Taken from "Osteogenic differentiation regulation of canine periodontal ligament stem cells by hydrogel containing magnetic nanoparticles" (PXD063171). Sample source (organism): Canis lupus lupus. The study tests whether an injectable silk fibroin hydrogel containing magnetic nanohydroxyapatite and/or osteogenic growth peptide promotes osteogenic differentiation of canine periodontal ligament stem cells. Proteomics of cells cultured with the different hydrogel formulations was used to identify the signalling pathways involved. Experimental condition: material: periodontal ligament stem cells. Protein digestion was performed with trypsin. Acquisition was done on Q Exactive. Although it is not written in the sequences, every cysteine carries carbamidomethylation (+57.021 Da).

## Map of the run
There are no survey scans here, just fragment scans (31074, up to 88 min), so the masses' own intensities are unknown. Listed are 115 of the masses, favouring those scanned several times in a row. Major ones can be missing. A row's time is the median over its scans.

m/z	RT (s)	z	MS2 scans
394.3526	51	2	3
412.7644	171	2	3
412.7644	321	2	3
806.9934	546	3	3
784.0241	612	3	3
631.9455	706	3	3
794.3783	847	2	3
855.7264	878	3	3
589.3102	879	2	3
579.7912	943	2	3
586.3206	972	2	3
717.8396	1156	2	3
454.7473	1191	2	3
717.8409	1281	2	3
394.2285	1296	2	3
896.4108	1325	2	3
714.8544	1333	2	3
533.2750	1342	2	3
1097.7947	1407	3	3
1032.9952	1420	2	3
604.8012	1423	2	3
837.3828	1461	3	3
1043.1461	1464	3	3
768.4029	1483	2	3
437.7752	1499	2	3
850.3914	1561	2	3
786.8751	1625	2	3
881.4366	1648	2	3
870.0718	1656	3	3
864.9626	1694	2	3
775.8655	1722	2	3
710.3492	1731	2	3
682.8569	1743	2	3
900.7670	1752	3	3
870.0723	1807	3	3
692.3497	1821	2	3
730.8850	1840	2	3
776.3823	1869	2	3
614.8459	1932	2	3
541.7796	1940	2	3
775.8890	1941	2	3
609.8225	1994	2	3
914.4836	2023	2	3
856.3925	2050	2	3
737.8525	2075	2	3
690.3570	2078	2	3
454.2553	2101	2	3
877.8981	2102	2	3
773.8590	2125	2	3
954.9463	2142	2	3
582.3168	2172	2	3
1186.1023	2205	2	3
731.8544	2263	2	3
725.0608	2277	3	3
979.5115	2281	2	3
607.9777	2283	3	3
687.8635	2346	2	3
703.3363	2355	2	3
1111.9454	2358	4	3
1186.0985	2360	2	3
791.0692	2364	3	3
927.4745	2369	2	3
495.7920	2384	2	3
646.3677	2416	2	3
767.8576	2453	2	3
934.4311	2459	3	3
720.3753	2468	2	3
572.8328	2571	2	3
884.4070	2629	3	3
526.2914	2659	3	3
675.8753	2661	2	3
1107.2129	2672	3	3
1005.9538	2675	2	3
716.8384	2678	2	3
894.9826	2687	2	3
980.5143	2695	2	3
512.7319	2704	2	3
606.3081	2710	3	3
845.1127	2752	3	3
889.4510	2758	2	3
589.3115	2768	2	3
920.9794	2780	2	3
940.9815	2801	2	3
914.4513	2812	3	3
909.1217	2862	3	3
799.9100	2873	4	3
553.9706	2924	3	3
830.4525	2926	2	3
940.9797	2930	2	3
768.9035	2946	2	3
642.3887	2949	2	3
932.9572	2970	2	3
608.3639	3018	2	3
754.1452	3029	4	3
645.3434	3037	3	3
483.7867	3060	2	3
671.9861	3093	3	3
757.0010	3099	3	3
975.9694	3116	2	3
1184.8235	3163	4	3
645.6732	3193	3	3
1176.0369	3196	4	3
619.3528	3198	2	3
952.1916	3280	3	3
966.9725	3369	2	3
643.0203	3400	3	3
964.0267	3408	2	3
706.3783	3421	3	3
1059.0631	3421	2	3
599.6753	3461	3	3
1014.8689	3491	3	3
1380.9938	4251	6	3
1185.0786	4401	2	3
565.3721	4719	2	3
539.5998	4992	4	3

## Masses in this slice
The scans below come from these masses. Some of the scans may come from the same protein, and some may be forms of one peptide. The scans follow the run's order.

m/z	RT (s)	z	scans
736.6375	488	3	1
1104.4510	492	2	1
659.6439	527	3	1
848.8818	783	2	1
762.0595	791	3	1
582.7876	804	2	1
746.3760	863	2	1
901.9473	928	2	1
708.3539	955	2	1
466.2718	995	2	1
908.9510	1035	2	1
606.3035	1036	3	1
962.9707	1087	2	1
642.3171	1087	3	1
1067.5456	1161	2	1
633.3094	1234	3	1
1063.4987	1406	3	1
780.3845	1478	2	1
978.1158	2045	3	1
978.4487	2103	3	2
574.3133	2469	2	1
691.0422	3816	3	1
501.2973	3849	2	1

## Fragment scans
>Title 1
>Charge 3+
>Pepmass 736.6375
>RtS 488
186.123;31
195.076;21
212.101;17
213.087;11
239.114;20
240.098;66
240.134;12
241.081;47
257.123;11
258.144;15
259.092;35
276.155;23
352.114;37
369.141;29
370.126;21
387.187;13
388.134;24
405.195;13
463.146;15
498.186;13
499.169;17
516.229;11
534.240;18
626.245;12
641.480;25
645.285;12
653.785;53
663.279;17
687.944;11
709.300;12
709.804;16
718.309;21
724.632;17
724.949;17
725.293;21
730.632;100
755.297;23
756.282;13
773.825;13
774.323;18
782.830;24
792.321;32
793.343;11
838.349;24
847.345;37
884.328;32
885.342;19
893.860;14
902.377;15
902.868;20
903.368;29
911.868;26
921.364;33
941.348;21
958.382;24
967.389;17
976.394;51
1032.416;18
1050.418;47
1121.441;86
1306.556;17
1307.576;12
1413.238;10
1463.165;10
Fragment annotation: 730.63 p-H2O(3+); 1121.44 y9; 240.10 b2-NH3; 653.79 y11(2+); 976.39 y16(2+); 1050.42 y8; 241.08 EE-H2O internal; 847.35 y14(2+); 259.09 EE internal; 921.36 y7; 792.32 y6; 884.33 b7-H2O; 186.12 GK internal; 369.14 b3-NH3; 903.37 y7-H2O; 911.87 y15(2+); 782.83 y13(2+); 388.13 EEE internal; 838.35 y14-H2O(2+); 276.16 y2; 718.31 y12(2+); 370.13 EEE-H2O internal; 941.35 b8-H2O; 239.11 b2-H2O; 902.87 y15-H2O(2+); 774.32 y6-H2O; 534.24 y4; 663.28 y5; 1306.56 y11; 967.39 y16-H2O(2+); 709.80 y12-H2O(2+) 13C; 258.14 y2-H2O; 405.20 y3; 498.19 b4-NH3; 773.83 y13-H2O(2+); 387.19 y3-H2O; 626.25 b5-H2O; 709.30 y12-H2O(2+); 257.12 b2; 516.23 y4-H2O
Top candidate: QQEEEEEGKAEEEEEEEK (prob. 99%)

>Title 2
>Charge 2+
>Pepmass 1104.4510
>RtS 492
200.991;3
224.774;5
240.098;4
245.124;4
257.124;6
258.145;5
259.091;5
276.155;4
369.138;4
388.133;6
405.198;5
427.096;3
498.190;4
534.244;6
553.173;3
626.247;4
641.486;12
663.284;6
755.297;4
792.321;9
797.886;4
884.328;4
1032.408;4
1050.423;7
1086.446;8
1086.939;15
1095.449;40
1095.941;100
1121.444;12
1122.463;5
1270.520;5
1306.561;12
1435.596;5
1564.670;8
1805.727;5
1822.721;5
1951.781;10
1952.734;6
Same neutral mass as scan 1, in a different charge state and at about the same time. Shared peaks include scan 1's y2, y3, y4, y5, y6, y8, y9 and y11.
Fragment annotation: 1095.94 p-NH3(2+); 1095.45 p-H2O(2+); 1306.56 y11; 1121.44 y9; 1951.78 y16; 792.32 y6; 1564.67 y13; 1050.42 y8; 663.28 y5; 534.24 y4; 388.13 EEE internal; 257.12 b2; 405.20 y3; 1822.72 y15; 1270.52 b11-NH3; 259.09 EE internal; 1435.60 y12; 258.15 y2-H2O; 1805.73 y15-NH3; 498.19 b4-NH3; 276.16 y2; 1032.41 y8-H2O; 755.30 b6-H2O; 240.10 b2-NH3; 369.14 b3-NH3; 626.25 b5-H2O; 884.33 b7-H2O
Top candidate: QQEEEEEGKAEEEEEEEK (prob. 99%)

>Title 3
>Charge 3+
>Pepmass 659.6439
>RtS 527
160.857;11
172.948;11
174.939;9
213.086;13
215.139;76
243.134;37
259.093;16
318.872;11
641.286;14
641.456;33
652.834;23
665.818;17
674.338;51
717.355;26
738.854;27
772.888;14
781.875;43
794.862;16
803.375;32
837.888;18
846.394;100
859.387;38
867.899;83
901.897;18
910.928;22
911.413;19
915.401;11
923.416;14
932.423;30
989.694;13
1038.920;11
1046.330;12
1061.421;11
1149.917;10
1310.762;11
Fragment annotation: 867.90 y14(2+); 215.14 a2; 674.34 y11(2+); 859.39 y14-NH3(2+); 243.13 b2; 803.38 y13(2+); 932.42 y15(2+); 738.85 y12(2+); 717.36 y5; 901.90 b15(2+); 665.82 y11-NH3(2+); 259.09 EE internal; 794.86 y13-NH3(2+); 923.42 y15-H2O(2+)
Top candidate: LEEEEGETTK[Carbamyl]AEQERR (prob. 35%); alternatively another sequence or form (prob. 65%)

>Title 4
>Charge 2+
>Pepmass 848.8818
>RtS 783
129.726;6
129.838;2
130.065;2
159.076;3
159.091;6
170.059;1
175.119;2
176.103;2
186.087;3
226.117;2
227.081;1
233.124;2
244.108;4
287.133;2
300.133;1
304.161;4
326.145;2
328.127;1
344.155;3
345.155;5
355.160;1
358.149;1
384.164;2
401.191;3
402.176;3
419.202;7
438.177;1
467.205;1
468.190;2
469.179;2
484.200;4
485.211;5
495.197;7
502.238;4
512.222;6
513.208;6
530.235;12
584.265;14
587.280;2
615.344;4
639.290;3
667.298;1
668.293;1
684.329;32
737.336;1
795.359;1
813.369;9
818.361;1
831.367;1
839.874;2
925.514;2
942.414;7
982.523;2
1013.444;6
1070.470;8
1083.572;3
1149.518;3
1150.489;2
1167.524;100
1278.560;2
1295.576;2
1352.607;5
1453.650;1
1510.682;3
Fragment annotation: 684.33 y6; 584.27 y11(2+); 530.24 b5; 813.37 y7; 1070.47 y10; 942.41 y8; 159.09 immonium W; 512.22 b5-H2O; 513.21 b5-NH3; 1352.61 y13; 345.16 b3; 244.11 b2; 502.24 a5; 484.20 PGAEE internal; 304.16 y2; 639.29 y12-H2O(2+); 344.16 GTGQ internal; 159.08 GT internal; 402.18 b4; 1510.68 y15; 186.09 GQ internal; 839.87 p-H2O(2+); 175.12 y1; 287.13 y2-NH3; 384.16 b4-H2O; 1295.58 y12; 587.28 y5; 1278.56 y12-NH3; 226.12 QP internal; 1453.65 y14; 668.29 y13-NH3(2+); 795.36 y7-H2O; 667.30 y6-NH3; 355.16 PGAE internal; 737.34 b8-H2O
Top candidate: WGTGQPGAEEPGPEER (prob. 99%)

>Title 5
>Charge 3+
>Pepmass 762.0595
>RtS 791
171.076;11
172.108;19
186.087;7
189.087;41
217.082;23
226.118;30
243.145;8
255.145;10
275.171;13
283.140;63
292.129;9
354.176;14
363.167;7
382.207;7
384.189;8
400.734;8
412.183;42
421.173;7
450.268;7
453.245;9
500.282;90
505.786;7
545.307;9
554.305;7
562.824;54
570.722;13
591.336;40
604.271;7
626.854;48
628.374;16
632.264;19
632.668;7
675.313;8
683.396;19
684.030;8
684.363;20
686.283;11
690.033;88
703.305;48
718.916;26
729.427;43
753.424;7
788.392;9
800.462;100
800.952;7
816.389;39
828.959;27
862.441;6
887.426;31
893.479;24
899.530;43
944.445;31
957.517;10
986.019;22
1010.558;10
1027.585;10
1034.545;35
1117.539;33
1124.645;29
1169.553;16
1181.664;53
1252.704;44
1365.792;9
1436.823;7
Fragment annotation: 800.46 y7; 500.28 y4; 690.03 y20(3+); 283.14 PGQ internal; 562.82 y10(2+); 1181.66 y11; 626.85 y12(2+); 1252.70 y12; 899.53 y8; 729.43 y6; 412.18 EPGQ internal; 189.09 a2; 591.34 y11(2+); 1034.55 y20(2+); 226.12 PQ internal; 1124.65 y10; 828.96 y16(2+); 718.92 y14(2+); 893.48 y17(2+); 217.08 b2; 986.02 y19(2+); 683.40 y13(2+); 632.26 PGQEGY internal; 628.37 y5; 354.18 PQQ internal; 275.17 y2; 957.52 y18(2+); 1027.59 y9; 1010.56 y9-NH3; 1365.79 y13; 292.13 GYA internal; 400.73 y7(2+); 505.79 y9-NH3(2+); 421.17 EGYA internal; 382.21 GPQV internal; 450.27 y8(2+); 186.09 GQ internal; 1436.82 y14
Top candidate: SEPGQEGYAIAGPQVATKPQQK (prob. 99%)

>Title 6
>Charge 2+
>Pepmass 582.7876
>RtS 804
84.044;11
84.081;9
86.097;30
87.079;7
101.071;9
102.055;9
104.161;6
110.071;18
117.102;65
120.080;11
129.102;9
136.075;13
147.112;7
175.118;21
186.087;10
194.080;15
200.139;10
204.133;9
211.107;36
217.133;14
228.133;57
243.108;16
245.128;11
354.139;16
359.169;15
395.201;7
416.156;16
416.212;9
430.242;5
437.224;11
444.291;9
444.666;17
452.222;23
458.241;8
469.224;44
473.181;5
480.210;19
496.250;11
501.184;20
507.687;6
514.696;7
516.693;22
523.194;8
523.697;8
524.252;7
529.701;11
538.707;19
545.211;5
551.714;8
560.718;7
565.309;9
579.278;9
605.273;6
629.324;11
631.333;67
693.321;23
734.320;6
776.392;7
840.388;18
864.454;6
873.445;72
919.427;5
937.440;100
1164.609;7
Fragment annotation: 937.44 y8; 873.45 y8-CH4SO; 228.13 b2; 469.22 y8(2+); 211.11 b2-NH3; 693.32 y6; 480.21 y4; 840.39 y7; 359.17 PFN internal; 437.22 y8-CH4SO(2+); 84.04 immonium E-H2O; 120.08 immonium F; 629.32 y6-CH4SO; 200.14 a2; 84.08 immonium K-NH3; 204.13 y2; 579.28 y5; 416.21 y4-CH4SO; 102.06 immonium E; 101.07 immonium Q; 129.10 y1-H2O; 458.24 PFNV internal; 524.25 y9-H2O(2+); 147.11 y1; 776.39 y7-CH4SO; 605.27 PFNVM[Oxidation] internal; 919.43 y8-H2O
Top candidate: VQPFNVM[Oxidation]EGK (prob. 99%)

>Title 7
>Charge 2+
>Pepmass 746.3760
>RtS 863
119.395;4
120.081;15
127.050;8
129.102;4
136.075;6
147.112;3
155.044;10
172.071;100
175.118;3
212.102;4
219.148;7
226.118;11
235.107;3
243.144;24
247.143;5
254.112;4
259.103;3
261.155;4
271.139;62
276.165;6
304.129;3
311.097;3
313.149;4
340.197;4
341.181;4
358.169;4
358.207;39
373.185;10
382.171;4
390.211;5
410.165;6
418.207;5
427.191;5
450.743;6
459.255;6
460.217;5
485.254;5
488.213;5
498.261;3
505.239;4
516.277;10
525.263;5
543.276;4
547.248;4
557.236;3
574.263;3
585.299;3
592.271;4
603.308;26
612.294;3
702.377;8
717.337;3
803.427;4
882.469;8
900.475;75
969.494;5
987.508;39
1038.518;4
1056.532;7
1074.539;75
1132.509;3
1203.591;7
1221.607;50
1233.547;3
Fragment annotation: 172.07 b2; 1074.54 y11; 900.48 y9; 271.14 b3; 1221.61 y12; 358.21 y3; 987.51 y10; 603.31 y6; 243.14 a3; 120.08 immonium F; 155.04 b2-NH3; 516.28 y5; 702.38 y7; 882.47 y9-H2O; 219.15 VF-CO internal; 1056.53 y11-H2O; 1203.59 y12-H2O; 459.26 y4; 450.74 y9(2+); 969.49 y10-H2O; 418.21 b4; 485.25 y10-H2O(2+); 390.21 a4; 488.21 b5-NH3; 247.14 VF internal; 212.10 PN internal; 803.43 y8; 261.16 y2; 313.15 TPN internal; 505.24 b5; 129.10 y1-H2O; 341.18 y3-NH3; 543.28 PTVSGT internal; 254.11 b3-NH3; 592.27 b6; 340.20 y3-H2O; 574.26 b6-H2O; 585.30 y6-H2O; 235.11 FS internal; 147.11 y1; 498.26 y5-H2O
Top candidate: GNVFSSPTVSGTPNK (prob. 99%)

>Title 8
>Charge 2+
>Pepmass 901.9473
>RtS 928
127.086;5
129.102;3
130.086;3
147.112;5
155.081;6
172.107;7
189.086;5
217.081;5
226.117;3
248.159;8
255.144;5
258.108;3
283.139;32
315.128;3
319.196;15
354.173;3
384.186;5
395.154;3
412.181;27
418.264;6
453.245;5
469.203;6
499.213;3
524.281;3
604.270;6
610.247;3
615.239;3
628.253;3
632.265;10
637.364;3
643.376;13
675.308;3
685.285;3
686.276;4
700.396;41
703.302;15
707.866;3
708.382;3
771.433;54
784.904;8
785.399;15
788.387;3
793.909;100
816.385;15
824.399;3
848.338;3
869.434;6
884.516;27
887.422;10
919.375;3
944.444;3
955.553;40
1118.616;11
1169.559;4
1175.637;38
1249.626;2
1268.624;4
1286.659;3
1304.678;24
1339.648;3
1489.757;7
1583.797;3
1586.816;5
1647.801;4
Compared with scan 5, the neutral mass is about 481.28 Da lighter. Shared peaks include scan 5's b2. Moved by the same mass: scan 5's y8 to 418.26 (y4 here), y10 to 643.38 (y6 here), y11 to 700.40 (y7 here), y12 to 771.43 (y8 here), y13 to 884.52 (y9 here).
Fragment annotation: 793.91 y16(2+); 771.43 y8; 700.40 y7; 955.55 y10; 1175.64 y12; 283.14 PGQ internal; 412.18 EPGQ internal; 884.52 y9; 1304.68 y13; 319.20 y3; 785.40 y16-NH3(2+); 643.38 y6; 1118.62 y11; 632.27 PGQEGY internal; 784.90 y16-H2O(2+); 248.16 y2; 1489.76 y15; 155.08 PG internal; 418.26 y4; 469.20 PGQEG internal; 1586.82 y16; 147.11 y1; 217.08 b2; 189.09 a2; 127.09 PG-CO internal; 610.25 b6-H2O; 628.25 b6; 129.10 y1-H2O; 1286.66 y13-H2O; 707.87 y14-H2O(2+); 919.38 b9; 315.13 GQE internal; 848.34 b8; 499.21 b5; 130.09 y1-NH3; 258.11 QE internal; 226.12 PQ internal; 354.17 AGPQ internal
Top candidate: SEPGQEGYAIAGPQVATK (prob. 99%)

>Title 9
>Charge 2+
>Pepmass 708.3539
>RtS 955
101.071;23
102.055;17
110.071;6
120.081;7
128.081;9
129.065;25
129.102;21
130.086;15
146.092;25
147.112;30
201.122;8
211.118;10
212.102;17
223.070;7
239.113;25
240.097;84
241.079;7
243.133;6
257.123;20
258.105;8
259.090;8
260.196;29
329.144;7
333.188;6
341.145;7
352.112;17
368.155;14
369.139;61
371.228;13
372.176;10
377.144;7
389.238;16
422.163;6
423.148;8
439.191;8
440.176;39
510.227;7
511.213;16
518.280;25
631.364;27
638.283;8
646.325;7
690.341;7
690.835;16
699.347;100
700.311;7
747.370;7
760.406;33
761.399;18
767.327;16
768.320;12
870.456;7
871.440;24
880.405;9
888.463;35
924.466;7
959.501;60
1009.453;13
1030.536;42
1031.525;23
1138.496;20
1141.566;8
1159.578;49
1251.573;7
Fragment annotation: 699.35 p-H2O(2+); 240.10 b2-NH3; 369.14 b3-NH3; 959.50 y8; 1159.58 y10; 1030.54 y9; 440.18 b4-NH3; 888.46 y7; 760.41 y6; 147.11 y1; 260.20 y2; 631.36 y5; 239.11 b2-H2O; 518.28 y4; 871.44 y7-NH3; 101.07 a1; 129.10 y1-H2O; 1138.50 b10-H2O; 257.12 b2; 102.06 immonium E; 767.33 b7-H2O; 389.24 y3; 511.21 b5-NH3; 130.09 y1-NH3; 368.16 b3-H2O; 371.23 y3-H2O; 1009.45 b9-H2O; 768.32 b7-NH3; 372.18 ELE internal; 880.41 b8-H2O; 1141.57 y10-H2O; 439.19 b4-H2O; 638.28 b6-H2O; 258.11 QE internal; 259.09 EE internal; 510.23 b5-H2O; 241.08 EE-H2O internal; 1251.57 b11-H2O; 329.14 QEA internal; 870.46 y7-H2O; 243.13 EL internal
Top candidate: QQEAAQELEELK (prob. 99%)

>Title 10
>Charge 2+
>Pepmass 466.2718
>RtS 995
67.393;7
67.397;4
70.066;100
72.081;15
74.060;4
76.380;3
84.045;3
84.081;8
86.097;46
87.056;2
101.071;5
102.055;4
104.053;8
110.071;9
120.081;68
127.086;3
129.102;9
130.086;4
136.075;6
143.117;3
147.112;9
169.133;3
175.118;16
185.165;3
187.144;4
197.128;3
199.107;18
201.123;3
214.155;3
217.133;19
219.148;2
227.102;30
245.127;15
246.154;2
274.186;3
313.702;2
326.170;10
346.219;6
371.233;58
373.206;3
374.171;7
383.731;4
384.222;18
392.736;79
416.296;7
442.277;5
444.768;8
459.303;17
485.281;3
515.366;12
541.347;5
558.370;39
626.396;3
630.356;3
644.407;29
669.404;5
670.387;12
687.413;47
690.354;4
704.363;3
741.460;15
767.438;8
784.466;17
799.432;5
Fragment annotation: 70.07 immonium P; 392.74 y6(2+); 120.08 immonium F; 687.41 y5; 86.10 immonium L/I; 558.37 y4; 227.10 PE internal; 217.13 a2; 199.11 PE-CO internal; 384.22 y6-NH3(2+); 459.30 y3; 784.47 y6; 175.12 y1; 72.08 immonium V; 245.13 b2; 670.39 y5-NH3; 326.17 PEV internal; 767.44 y6-NH3; 374.17 b3; 346.22 y2; 541.35 y4-NH3; 669.40 y5-H2O; 442.28 y3-NH3; 102.06 immonium E; 383.73 y6-H2O(2+); 84.05 immonium E-H2O
Top candidate: FPEVLK[Carbamyl]R (prob. 90%)

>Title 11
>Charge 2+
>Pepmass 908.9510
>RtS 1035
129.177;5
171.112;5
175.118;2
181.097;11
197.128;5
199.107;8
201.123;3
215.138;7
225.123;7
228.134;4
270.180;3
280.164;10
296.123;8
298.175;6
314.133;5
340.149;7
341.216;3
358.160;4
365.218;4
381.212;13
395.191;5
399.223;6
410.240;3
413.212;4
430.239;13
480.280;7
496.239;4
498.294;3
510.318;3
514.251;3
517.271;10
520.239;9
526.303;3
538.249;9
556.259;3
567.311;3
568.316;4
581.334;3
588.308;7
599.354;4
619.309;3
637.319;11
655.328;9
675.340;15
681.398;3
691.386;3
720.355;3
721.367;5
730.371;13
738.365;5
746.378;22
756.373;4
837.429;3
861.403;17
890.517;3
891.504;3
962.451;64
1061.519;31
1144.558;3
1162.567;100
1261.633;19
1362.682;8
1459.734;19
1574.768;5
Fragment annotation: 1162.57 y12; 962.45 y10; 1061.52 y11; 746.38 y8; 1261.63 y13; 1459.73 y15; 861.40 y9; 675.34 y7; 430.24 y4; 730.37 y15(2+); 181.10 PT-H2O internal; 637.32 b6-H2O; 280.16 PTV-H2O internal; 517.27 y5; 538.25 b5-H2O; 655.33 b6; 296.12 DPT-H2O internal; 1362.68 y14; 199.11 PT internal; 340.15 b3-H2O; 588.31 y6; 225.12 b2-H2O; 215.14 a2; 399.22 PTVT internal; 298.18 PTV internal; 171.11 PT-CO internal; 721.37 y15-H2O(2+); 1574.77 y16; 314.13 DPT internal; 738.37 b7-H2O; 358.16 b3; 413.21 y4-NH3; 756.37 b7; 837.43 b8-H2O; 1144.56 y12-H2O; 556.26 b5; 498.29 PTVTV internal; 201.12 TV internal; 175.12 y1
Top candidate: ELDPTVTVTDASASPASR (prob. 99%)

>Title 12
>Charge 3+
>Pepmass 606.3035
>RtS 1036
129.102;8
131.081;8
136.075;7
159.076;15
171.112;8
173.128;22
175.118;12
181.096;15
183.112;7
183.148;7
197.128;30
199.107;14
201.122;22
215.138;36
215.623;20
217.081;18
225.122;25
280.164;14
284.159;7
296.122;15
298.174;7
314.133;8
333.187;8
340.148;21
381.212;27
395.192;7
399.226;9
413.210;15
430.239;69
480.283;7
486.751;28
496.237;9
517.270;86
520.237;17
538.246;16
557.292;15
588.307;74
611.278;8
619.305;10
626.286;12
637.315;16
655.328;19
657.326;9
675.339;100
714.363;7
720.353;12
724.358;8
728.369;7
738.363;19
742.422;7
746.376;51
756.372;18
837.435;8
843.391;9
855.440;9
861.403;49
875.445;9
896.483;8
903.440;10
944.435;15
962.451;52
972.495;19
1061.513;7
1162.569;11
The same neutral mass as scan 11, at another charge and at about the same time. Shared peaks include scan 11's y5, y6, y7, y8, y9, y10, y11 and y12.
Fragment annotation: 675.34 y7; 517.27 y5; 588.31 y6; 430.24 y4; 962.45 y10; 746.38 y8; 861.40 y9; 215.14 a2; 225.12 b2-H2O; 201.12 TV internal; 173.13 TV-CO internal; 340.15 b3-H2O; 215.62 y4(2+); 738.36 b7-H2O; 655.33 b6; 217.08 TD internal; 756.37 b7; 538.25 b5-H2O; 637.32 b6-H2O; 181.10 PT-H2O internal; 413.21 y4-NH3; 944.44 y10-H2O; 296.12 DPT-H2O internal; 159.08 AS internal; 280.16 PTV-H2O internal; 199.11 PT internal; 175.12 y1; 1162.57 y12; 657.33 y7-H2O; 855.44 b8; 843.39 y9-H2O; 837.44 b8-H2O; 131.08 AS-CO internal; 171.11 PT-CO internal; 333.19 y3; 314.13 DPT internal; 298.17 PTV internal; 728.37 y8-H2O; 183.11 TV-H2O internal; 1061.51 y11
Top candidate: ELDPTVTVTDASASPASR (prob. 99%)

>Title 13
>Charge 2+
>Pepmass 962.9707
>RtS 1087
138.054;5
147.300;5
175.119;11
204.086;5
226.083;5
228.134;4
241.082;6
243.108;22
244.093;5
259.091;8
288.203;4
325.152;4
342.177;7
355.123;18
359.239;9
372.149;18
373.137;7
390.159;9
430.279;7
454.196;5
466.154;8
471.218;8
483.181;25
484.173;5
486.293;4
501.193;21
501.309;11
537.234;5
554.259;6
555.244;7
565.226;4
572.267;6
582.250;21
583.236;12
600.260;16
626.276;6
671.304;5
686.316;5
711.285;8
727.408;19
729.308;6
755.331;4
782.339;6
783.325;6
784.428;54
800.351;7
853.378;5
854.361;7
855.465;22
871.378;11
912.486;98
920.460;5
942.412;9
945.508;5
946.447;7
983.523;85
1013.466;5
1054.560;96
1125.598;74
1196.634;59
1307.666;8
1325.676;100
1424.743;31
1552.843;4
Fragment annotation: 1325.68 y15; 912.49 y10; 1054.56 y12; 983.52 y11; 1125.60 y13; 1196.63 y14; 784.43 y8; 1424.74 y16; 483.18 b4-H2O; 243.11 NQ internal; 855.47 y9; 582.25 b5-H2O; 501.19 b4; 727.41 y7; 372.15 ENQ internal; 355.12 b3-H2O; 600.26 b5; 583.24 b5-NH3; 175.12 y1; 871.38 b8; 501.31 y5; 942.41 b9; 359.24 y3; 471.22 ENQV internal; 259.09 b2; 1307.67 y15-H2O; 342.18 NQV internal; 373.14 b3; 430.28 y4; 572.27 a5; 241.08 b2-H2O; 729.31 b6; 244.09 EN internal; 226.08 EN-H2O internal; 288.20 y2; 228.13 QV internal
Top candidate: EENQVEAAAAGAGPEAAALR (prob. 99%)

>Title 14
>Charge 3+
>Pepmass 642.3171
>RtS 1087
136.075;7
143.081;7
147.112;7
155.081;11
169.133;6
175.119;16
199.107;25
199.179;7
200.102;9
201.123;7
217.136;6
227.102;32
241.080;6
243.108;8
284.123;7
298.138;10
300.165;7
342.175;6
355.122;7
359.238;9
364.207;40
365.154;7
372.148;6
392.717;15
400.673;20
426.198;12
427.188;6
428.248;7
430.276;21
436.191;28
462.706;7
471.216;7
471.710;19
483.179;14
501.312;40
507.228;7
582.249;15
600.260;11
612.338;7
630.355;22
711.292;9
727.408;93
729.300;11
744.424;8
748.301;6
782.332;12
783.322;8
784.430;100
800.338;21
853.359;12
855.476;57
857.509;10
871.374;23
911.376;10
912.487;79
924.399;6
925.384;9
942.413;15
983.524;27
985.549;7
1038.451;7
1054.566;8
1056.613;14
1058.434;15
Same neutral mass as scan 13, at another charge and at about the same time. Recurring here: scan 13's y3, y4, y5, y7, y8, y10, y11 and y12.
Fragment annotation: 784.43 y8; 727.41 y7; 912.49 y10; 501.31 y5; 364.21 y7(2+); 227.10 PE internal; 983.52 y11; 199.11 PE-CO internal; 871.37 b8; 630.36 y6; 800.34 b7; 430.28 y4; 175.12 y1; 942.41 b9; 392.72 y8(2+); 582.25 b5-H2O; 483.18 b4-H2O; 853.36 b8-H2O; 782.33 b7-H2O; 155.08 GP internal; 729.30 b6; 600.26 b5; 298.14 PEA internal; 359.24 y3; 200.10 AAG internal; 925.38 b9-NH3; 711.29 b6-H2O; 1054.57 y12; 243.11 NQ internal; 612.34 y6-H2O; 143.08 AA internal; 284.12 GPE internal; 355.12 b3-H2O; 471.22 ENQV internal; 241.08 b2-H2O; 372.15 ENQ internal; 924.40 b9-H2O; 342.18 NQV internal
Top candidate: EENQVEAAAAGAGPEAAALR (prob. 99%)

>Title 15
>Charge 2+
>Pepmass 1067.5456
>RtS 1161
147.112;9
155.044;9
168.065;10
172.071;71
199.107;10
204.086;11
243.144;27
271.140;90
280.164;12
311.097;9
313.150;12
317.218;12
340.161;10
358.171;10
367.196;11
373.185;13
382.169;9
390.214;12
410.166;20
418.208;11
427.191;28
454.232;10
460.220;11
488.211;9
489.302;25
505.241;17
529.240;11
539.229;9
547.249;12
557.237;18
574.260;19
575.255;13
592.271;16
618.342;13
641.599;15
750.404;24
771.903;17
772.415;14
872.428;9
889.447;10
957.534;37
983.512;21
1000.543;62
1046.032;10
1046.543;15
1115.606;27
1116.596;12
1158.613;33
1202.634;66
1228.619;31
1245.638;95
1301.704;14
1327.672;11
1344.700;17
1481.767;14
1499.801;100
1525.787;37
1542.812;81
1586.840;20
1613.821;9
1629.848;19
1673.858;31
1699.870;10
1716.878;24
Relative to scan 7, this peptide measures about 642.34 Da heavier. Shared peaks include scan 7's b2, b3, b4, b5, b6 and y1. Shifted by that mass: that scan's y3 to 1000.54 (y9 here), y5 to 1158.61 (y11 here), y6 to 1245.64 (y12 here), y7 to 1344.70 (y13 here), y9 to 1542.81 (y15 here).
Fragment annotation: 1245.64 y12; 271.14 b3; 1542.81 y15; 172.07 b2; 1000.54 y9; 1525.79 y15-NH3; 1158.61 y11; 1228.62 y12-NH3; 243.14 a3; 489.30 y5; 1716.88 y17; 983.51 y9-NH3; 574.26 b6-H2O; 1629.85 y16; 1344.70 y13; 771.90 y15(2+); 505.24 b5; 592.27 b6; 772.42 y7-NH3; 618.34 y6; 575.26 b6-NH3; 390.21 a4; 313.15 TPN internal; 317.22 y3; 418.21 b4; 1327.67 y13-NH3; 889.45 b9; 1699.87 y17-NH3; 199.11 PT internal; 147.11 y1; 872.43 b9-NH3; 488.21 b5-NH3; 155.04 b2-NH3
Top candidate: GNVFSSPTVSGTPNK[Carbamyl]ETAGLK (prob. 90%)

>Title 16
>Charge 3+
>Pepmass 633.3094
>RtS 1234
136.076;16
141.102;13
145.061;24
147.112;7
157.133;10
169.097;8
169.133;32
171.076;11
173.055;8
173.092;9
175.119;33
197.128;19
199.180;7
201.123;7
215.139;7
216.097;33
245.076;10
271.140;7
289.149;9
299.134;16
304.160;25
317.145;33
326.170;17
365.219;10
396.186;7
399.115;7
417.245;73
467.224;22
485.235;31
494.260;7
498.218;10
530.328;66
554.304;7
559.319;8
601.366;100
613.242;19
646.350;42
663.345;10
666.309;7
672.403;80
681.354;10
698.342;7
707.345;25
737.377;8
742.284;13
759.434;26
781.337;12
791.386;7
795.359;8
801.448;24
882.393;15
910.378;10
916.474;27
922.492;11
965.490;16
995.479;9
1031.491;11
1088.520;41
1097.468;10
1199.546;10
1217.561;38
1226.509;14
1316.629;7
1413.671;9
Fragment annotation: 601.37 y5; 672.40 y6; 417.25 y3; 530.33 y4; 1088.52 y10; 1217.56 y11; 175.12 y1; 317.15 b4; 216.10 b3; 169.13 PV-CO internal; 485.24 b6; 916.47 y8; 707.35 y13(2+); 304.16 y2; 801.45 y7; 145.06 b2; 467.22 b6-H2O; 613.24 PVEGDD internal; 197.13 PV internal; 326.17 PVE internal; 299.13 b4-H2O; 1226.51 b13; 141.10 PA-CO internal; 1031.49 y9; 681.35 b8; 1097.47 b12; 365.22 PAPV internal; 245.08 DE internal; 1199.55 y11-H2O; 498.22 PVEGD internal; 663.35 b8-H2O; 173.09 AT internal; 1413.67 y13; 289.15 a4; 173.06 GD internal; 169.10 PA internal; 698.34 y13-H2O(2+); 494.26 PAPVE internal; 791.39 y15(2+); 396.19 b5-H2O; 1316.63 y12
Top candidate: SGATPAPVEGDDEAALLER (prob. 99%)

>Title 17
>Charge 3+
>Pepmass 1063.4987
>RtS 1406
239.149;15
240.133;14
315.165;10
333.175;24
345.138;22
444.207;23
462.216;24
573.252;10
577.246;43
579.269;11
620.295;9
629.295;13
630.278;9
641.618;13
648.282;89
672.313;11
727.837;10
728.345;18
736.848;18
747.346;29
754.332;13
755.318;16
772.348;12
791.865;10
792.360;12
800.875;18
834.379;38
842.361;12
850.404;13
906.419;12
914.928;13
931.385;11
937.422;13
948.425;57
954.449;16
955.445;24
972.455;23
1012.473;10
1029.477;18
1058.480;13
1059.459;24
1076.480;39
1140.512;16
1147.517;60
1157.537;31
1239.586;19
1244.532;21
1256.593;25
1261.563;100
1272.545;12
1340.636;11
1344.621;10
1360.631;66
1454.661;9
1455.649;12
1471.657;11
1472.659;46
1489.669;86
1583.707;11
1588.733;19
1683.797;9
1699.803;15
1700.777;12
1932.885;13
Fragment annotation: 1261.56 y12; 648.28 y6; 1489.67 y14; 1360.63 y13; 1147.52 y11; 948.43 y9; 1472.66 b13; 577.25 y5; 1076.48 y10; 834.38 y8; 1157.54 b10; 747.35 y7; 1256.59 b11; 462.22 y4; 955.45 b8-NH3; 333.18 y3; 1059.46 y10-NH3; 972.46 b8; 444.21 y4-H2O; 345.14 TDQ internal; 1244.53 y12-NH3; 1239.59 b11-NH3; 1588.73 y15; 1029.48 b9; 736.85 b13(2+); 800.88 b14(2+); 954.45 b8-H2O; 1140.51 b10-NH3; 755.32 b6-NH3; 239.15 b2-H2O; 1699.80 b15; 240.13 b2-NH3; 1932.89 y18; 914.93 b16(2+); 850.40 b15(2+); 754.33 b6-H2O; 1058.48 y10-H2O; 906.42 b16-NH3(2+); 1455.65 b13-NH3; 842.36 b7-NH3; 772.35 b6; 792.36 b14-NH3(2+); 1471.66 y14-H2O; 931.39 y9-NH3; 579.27 b10(2+); 672.31 y13-NH3(2+); 1340.64 b12-NH3; 1583.71 b14-NH3; 315.17 y3-H2O; 791.87 b14-H2O(2+); 727.84 b13-H2O(2+); 630.28 y6-H2O; 620.30 b11-NH3(2+); 1454.66 b13-H2O
Top candidate: QKQEEESLGQVTDQVEVNAQNSVADEEGK (prob. 99%)

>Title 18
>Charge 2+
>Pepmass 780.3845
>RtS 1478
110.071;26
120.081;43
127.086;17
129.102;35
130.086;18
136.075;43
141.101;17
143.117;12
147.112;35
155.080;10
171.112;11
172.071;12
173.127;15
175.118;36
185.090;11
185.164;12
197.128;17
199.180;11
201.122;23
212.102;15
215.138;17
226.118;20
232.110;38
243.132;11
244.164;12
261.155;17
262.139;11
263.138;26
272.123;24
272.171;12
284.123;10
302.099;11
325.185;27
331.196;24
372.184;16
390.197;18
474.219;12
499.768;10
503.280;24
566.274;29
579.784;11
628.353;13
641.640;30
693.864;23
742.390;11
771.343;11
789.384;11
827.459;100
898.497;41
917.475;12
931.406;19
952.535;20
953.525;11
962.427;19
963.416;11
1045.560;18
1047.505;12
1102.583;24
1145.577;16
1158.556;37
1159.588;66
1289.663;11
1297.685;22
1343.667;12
Fragment annotation: nothing assigned
Top candidate: unidentified

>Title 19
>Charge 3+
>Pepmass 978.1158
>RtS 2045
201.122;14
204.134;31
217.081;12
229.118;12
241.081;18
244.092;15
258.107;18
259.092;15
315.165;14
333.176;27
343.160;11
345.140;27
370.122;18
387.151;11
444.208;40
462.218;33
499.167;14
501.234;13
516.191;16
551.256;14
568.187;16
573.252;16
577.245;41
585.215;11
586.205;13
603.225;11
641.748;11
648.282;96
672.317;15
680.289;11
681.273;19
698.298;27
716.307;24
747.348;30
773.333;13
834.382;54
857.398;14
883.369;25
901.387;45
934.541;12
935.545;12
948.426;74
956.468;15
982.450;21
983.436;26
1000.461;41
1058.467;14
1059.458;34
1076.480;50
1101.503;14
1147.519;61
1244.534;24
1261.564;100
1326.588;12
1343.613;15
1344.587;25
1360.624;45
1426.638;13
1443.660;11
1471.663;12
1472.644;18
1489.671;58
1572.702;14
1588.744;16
Compared with scan 17, this peptide measures about 256.15 Da lighter. Shared peaks include that scan's y8, y9, y10, y11, y12, y13, y14 and y15. Moved by the same mass: that scan's b6 to 516.19 (b4 here), b8 to 716.31 (b6 here), b9 to 773.33 (b7 here), b10 to 901.39 (b8 here), b11 to 1000.46 (b9 here).
Fragment annotation: 1261.56 y12; 648.28 y6; 948.43 y9; 1147.52 y11; 1489.67 y14; 834.38 y8; 1076.48 y10; 901.39 b8; 1360.62 y13; 1000.46 b9; 577.25 y5; 444.21 y4-H2O; 1059.46 y10-NH3; 462.22 y4; 204.13 y2; 747.35 y7; 345.14 TDQ internal; 333.18 y3; 698.30 b6-H2O; 983.44 b9-NH3; 1344.59 b12; 883.37 b8-H2O; 1244.53 y12-NH3; 716.31 b6; 982.45 b9-H2O; 1472.64 y14-NH3; 370.12 b3-NH3; 241.08 b2-NH3; 258.11 b2; 1588.74 y15; 516.19 b4; 1343.61 y13-NH3; 259.09 EE internal; 244.09 DQ internal; 1058.47 y10-H2O; 499.17 b4-NH3; 1572.70 b14; 1101.50 b10; 201.12 SL internal; 315.17 y3-H2O; 586.21 b5-NH3; 1426.64 b13-NH3; 773.33 b7; 217.08 ES internal; 1326.59 b12-H2O; 1471.66 y14-H2O; 229.12 VE internal; 1443.66 b13; 387.15 b3; 343.16 DQV internal; 585.22 b5-H2O; 603.23 b5
Top candidate: QEEESLGQVTDQVEVNAQNSVADEEGK (prob. 99%)

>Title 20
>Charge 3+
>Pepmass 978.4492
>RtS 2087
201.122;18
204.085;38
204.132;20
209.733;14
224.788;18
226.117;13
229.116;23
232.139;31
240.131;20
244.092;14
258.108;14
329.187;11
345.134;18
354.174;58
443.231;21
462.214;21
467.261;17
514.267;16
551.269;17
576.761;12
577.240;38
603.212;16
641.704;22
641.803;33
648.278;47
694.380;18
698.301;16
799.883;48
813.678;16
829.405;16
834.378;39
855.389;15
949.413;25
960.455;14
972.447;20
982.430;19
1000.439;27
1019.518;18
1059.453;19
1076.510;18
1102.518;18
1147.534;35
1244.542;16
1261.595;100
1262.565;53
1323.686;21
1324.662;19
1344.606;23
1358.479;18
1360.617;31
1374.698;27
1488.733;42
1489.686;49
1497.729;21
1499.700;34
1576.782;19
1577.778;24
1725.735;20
Fragment annotation: 1489.69 y14; 648.28 y6; 834.38 y8; 577.24 y5; 1147.53 y11; 1360.62 y13; 1000.44 b9; 1344.61 b12; 462.21 y4; 204.13 y2; 972.45 p-NH3(3+); 982.43 b9-H2O; 1059.45 y10-NH3; 698.30 b6-H2O; 603.21 b5; 1244.54 y12-NH3; 258.11 b2
Top candidate: QEEESLGQVTDQVEVNAQNSVADEEGK at M+1 (prob. 90%)

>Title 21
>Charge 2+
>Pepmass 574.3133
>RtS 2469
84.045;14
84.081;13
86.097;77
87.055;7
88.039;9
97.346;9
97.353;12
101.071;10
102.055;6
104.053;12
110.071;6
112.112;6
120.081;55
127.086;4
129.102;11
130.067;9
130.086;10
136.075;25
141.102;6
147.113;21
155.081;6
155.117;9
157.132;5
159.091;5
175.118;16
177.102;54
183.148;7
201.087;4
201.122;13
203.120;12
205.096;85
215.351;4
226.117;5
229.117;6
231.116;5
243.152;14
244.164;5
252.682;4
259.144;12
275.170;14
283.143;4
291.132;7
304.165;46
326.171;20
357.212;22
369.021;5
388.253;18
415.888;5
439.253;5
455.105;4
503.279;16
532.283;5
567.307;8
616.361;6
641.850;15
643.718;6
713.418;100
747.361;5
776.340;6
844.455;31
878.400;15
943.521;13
Fragment annotation: 713.42 y7; 205.10 b2; 86.10 immonium L/I; 120.08 immonium F; 177.10 a2; 304.17 b3; 844.46 y8; 357.21 y7(2+); 147.11 y1; 326.17 PLD internal; 388.25 y4; 503.28 y5; 275.17 y3; 943.52 y9; 84.08 immonium K-NH3; 201.12 y2-NH3; 203.12 VM-CO internal; 104.05 immonium M; 129.10 y1-H2O; 130.09 y1-NH3; 88.04 immonium D; 567.31 PLDLGA internal; 229.12 LD internal; 616.36 y6; 231.12 VM internal; 439.25 PLDL internal
Top candidate: GFVMPLDLGAK (prob. 99%)

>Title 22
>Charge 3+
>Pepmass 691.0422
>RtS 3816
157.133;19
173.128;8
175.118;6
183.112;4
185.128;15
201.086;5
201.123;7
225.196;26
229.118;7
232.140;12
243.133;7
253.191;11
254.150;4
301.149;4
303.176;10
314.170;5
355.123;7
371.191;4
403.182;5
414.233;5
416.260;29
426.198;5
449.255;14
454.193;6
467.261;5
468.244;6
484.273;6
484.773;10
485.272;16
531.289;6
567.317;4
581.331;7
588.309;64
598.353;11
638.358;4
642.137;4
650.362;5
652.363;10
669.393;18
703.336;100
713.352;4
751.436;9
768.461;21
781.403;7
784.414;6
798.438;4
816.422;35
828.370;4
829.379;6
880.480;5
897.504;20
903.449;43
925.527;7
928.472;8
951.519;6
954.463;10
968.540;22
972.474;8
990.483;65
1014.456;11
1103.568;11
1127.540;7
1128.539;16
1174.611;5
Fragment annotation: 703.34 y7; 990.48 y10; 588.31 y6; 903.45 y9; 816.42 y8; 416.26 y4; 968.54 b9; 768.46 b7; 897.50 b8; 157.13 a2; 669.39 b6; 485.27 b4; 185.13 b2; 449.26 b8(2+); 232.14 y2; 598.35 b5; 1103.57 y11; 652.36 b6-NH3; 303.18 y3; 484.77 b9(2+); 751.44 b7-NH3; 972.47 y10-H2O; 173.13 LS-CO internal; 581.33 b5-NH3; 201.12 LS internal; 229.12 VE internal; 243.13 IE internal; 175.12 y1; 531.29 y5; 468.24 b4-NH3; 951.52 b9-NH3; 414.23 IEK[Carbamyl] internal; 201.09 EA internal; 1174.61 y12; 880.48 b8-NH3; 467.26 b4-H2O; 314.17 b3; 403.18 SSLD internal; 301.15 EK[Carbamyl] internal; 183.11 LS-H2O internal; 371.19 AVEA internal
Top candidate: AIEK[Carbamyl]LAVEALSSLDGDLAGR (prob. 90%)

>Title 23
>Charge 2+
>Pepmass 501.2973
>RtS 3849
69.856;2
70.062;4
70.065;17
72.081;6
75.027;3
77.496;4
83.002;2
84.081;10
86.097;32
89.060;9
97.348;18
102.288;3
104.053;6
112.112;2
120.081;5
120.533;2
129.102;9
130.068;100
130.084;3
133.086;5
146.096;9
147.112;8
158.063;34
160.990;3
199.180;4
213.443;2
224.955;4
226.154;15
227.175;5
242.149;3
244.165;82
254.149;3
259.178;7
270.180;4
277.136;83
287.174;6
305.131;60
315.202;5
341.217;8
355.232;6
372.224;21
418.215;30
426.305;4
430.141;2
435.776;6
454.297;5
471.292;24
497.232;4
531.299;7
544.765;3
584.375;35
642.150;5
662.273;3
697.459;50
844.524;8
Fragment annotation: 244.17 y2; 584.38 y6; 86.10 immonium L/I; 418.22 b3; 471.29 y5; 70.07 immonium P; 226.15 y2-H2O; 84.08 immonium K-NH3; 129.10 y1-H2O; 147.11 y1; 341.22 NIL internal; 531.30 b4; 120.08 immonium F; 130.08 y1-NH3
Top candidate: FRNILGGPK (prob. 40%); alternatively another sequence or form (prob. 60%)

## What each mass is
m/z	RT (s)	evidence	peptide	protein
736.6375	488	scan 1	QQEEEEEGKAEEEEEEEK	CALD1
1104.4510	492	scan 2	QQEEEEEGKAEEEEEEEK	CALD1
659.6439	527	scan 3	LEEEEGETTK[Carbamyl]AEQERR (only a guess)	CALD1, if the peptide is right
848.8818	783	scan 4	WGTGQPGAEEPGPEER	CALD1
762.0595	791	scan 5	SEPGQEGYAIAGPQVATKPQQK	CALD1
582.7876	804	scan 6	VQPFNVM[Oxidation]EGK	LAMP2
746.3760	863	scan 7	GNVFSSPTVSGTPNK	CALD1
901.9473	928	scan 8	SEPGQEGYAIAGPQVATK	CALD1
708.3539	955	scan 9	QQEAAQELEELK	CALD1
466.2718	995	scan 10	FPEVLK[Carbamyl]R	CKB
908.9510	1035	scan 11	ELDPTVTVTDASASPASR	CALD1
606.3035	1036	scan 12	ELDPTVTVTDASASPASR	CALD1
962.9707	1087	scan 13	EENQVEAAAAGAGPEAAALR	CALD1
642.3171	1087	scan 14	EENQVEAAAAGAGPEAAALR	CALD1
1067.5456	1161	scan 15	GNVFSSPTVSGTPNK[Carbamyl]ETAGLK	CALD1
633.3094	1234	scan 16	SGATPAPVEGDDEAALLER	CALD1
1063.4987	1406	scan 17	QKQEEESLGQVTDQVEVNAQNSVADEEGK	CALD1
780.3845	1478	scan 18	unlabelled	-
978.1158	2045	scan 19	QEEESLGQVTDQVEVNAQNSVADEEGK	CALD1
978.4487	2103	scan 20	QEEESLGQVTDQVEVNAQNSVADEEGK at M+1	CALD1
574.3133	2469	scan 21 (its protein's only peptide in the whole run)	GFVMPLDLGAK	D-2-hydroxyglutarate dehydrogenase, mitochondrial (A0A8C0TUV6) (rests on one peptide)
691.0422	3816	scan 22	AIEK[Carbamyl]LAVEALSSLDGDLAGR	CKB
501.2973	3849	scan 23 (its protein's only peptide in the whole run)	FRNILGGPK (only a guess)	ABC transporter domain-containing protein (A0A8C0P5M5), if the peptide is right (rests on one peptide)

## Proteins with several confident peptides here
- Scans 1, 2, 4, 5, 7, 8, 9, 11, 12, 13, 14, 15, 16, 17, 19 and 20: 12 peptides of Caldesmon 1 (CALD1, A0A8I3RXG5). These scans cover residues 52-99, 120-137, 155-176, 186-203, 210-245, 524-535 and 684-704 of its 758 residues. Scan 3 may belong here too.
- Scans 10 and 22: 2 peptides of Creatine kinase B-type (CKB, P05124). These scans cover residues 153-172 and 308-314 of its 381 residues.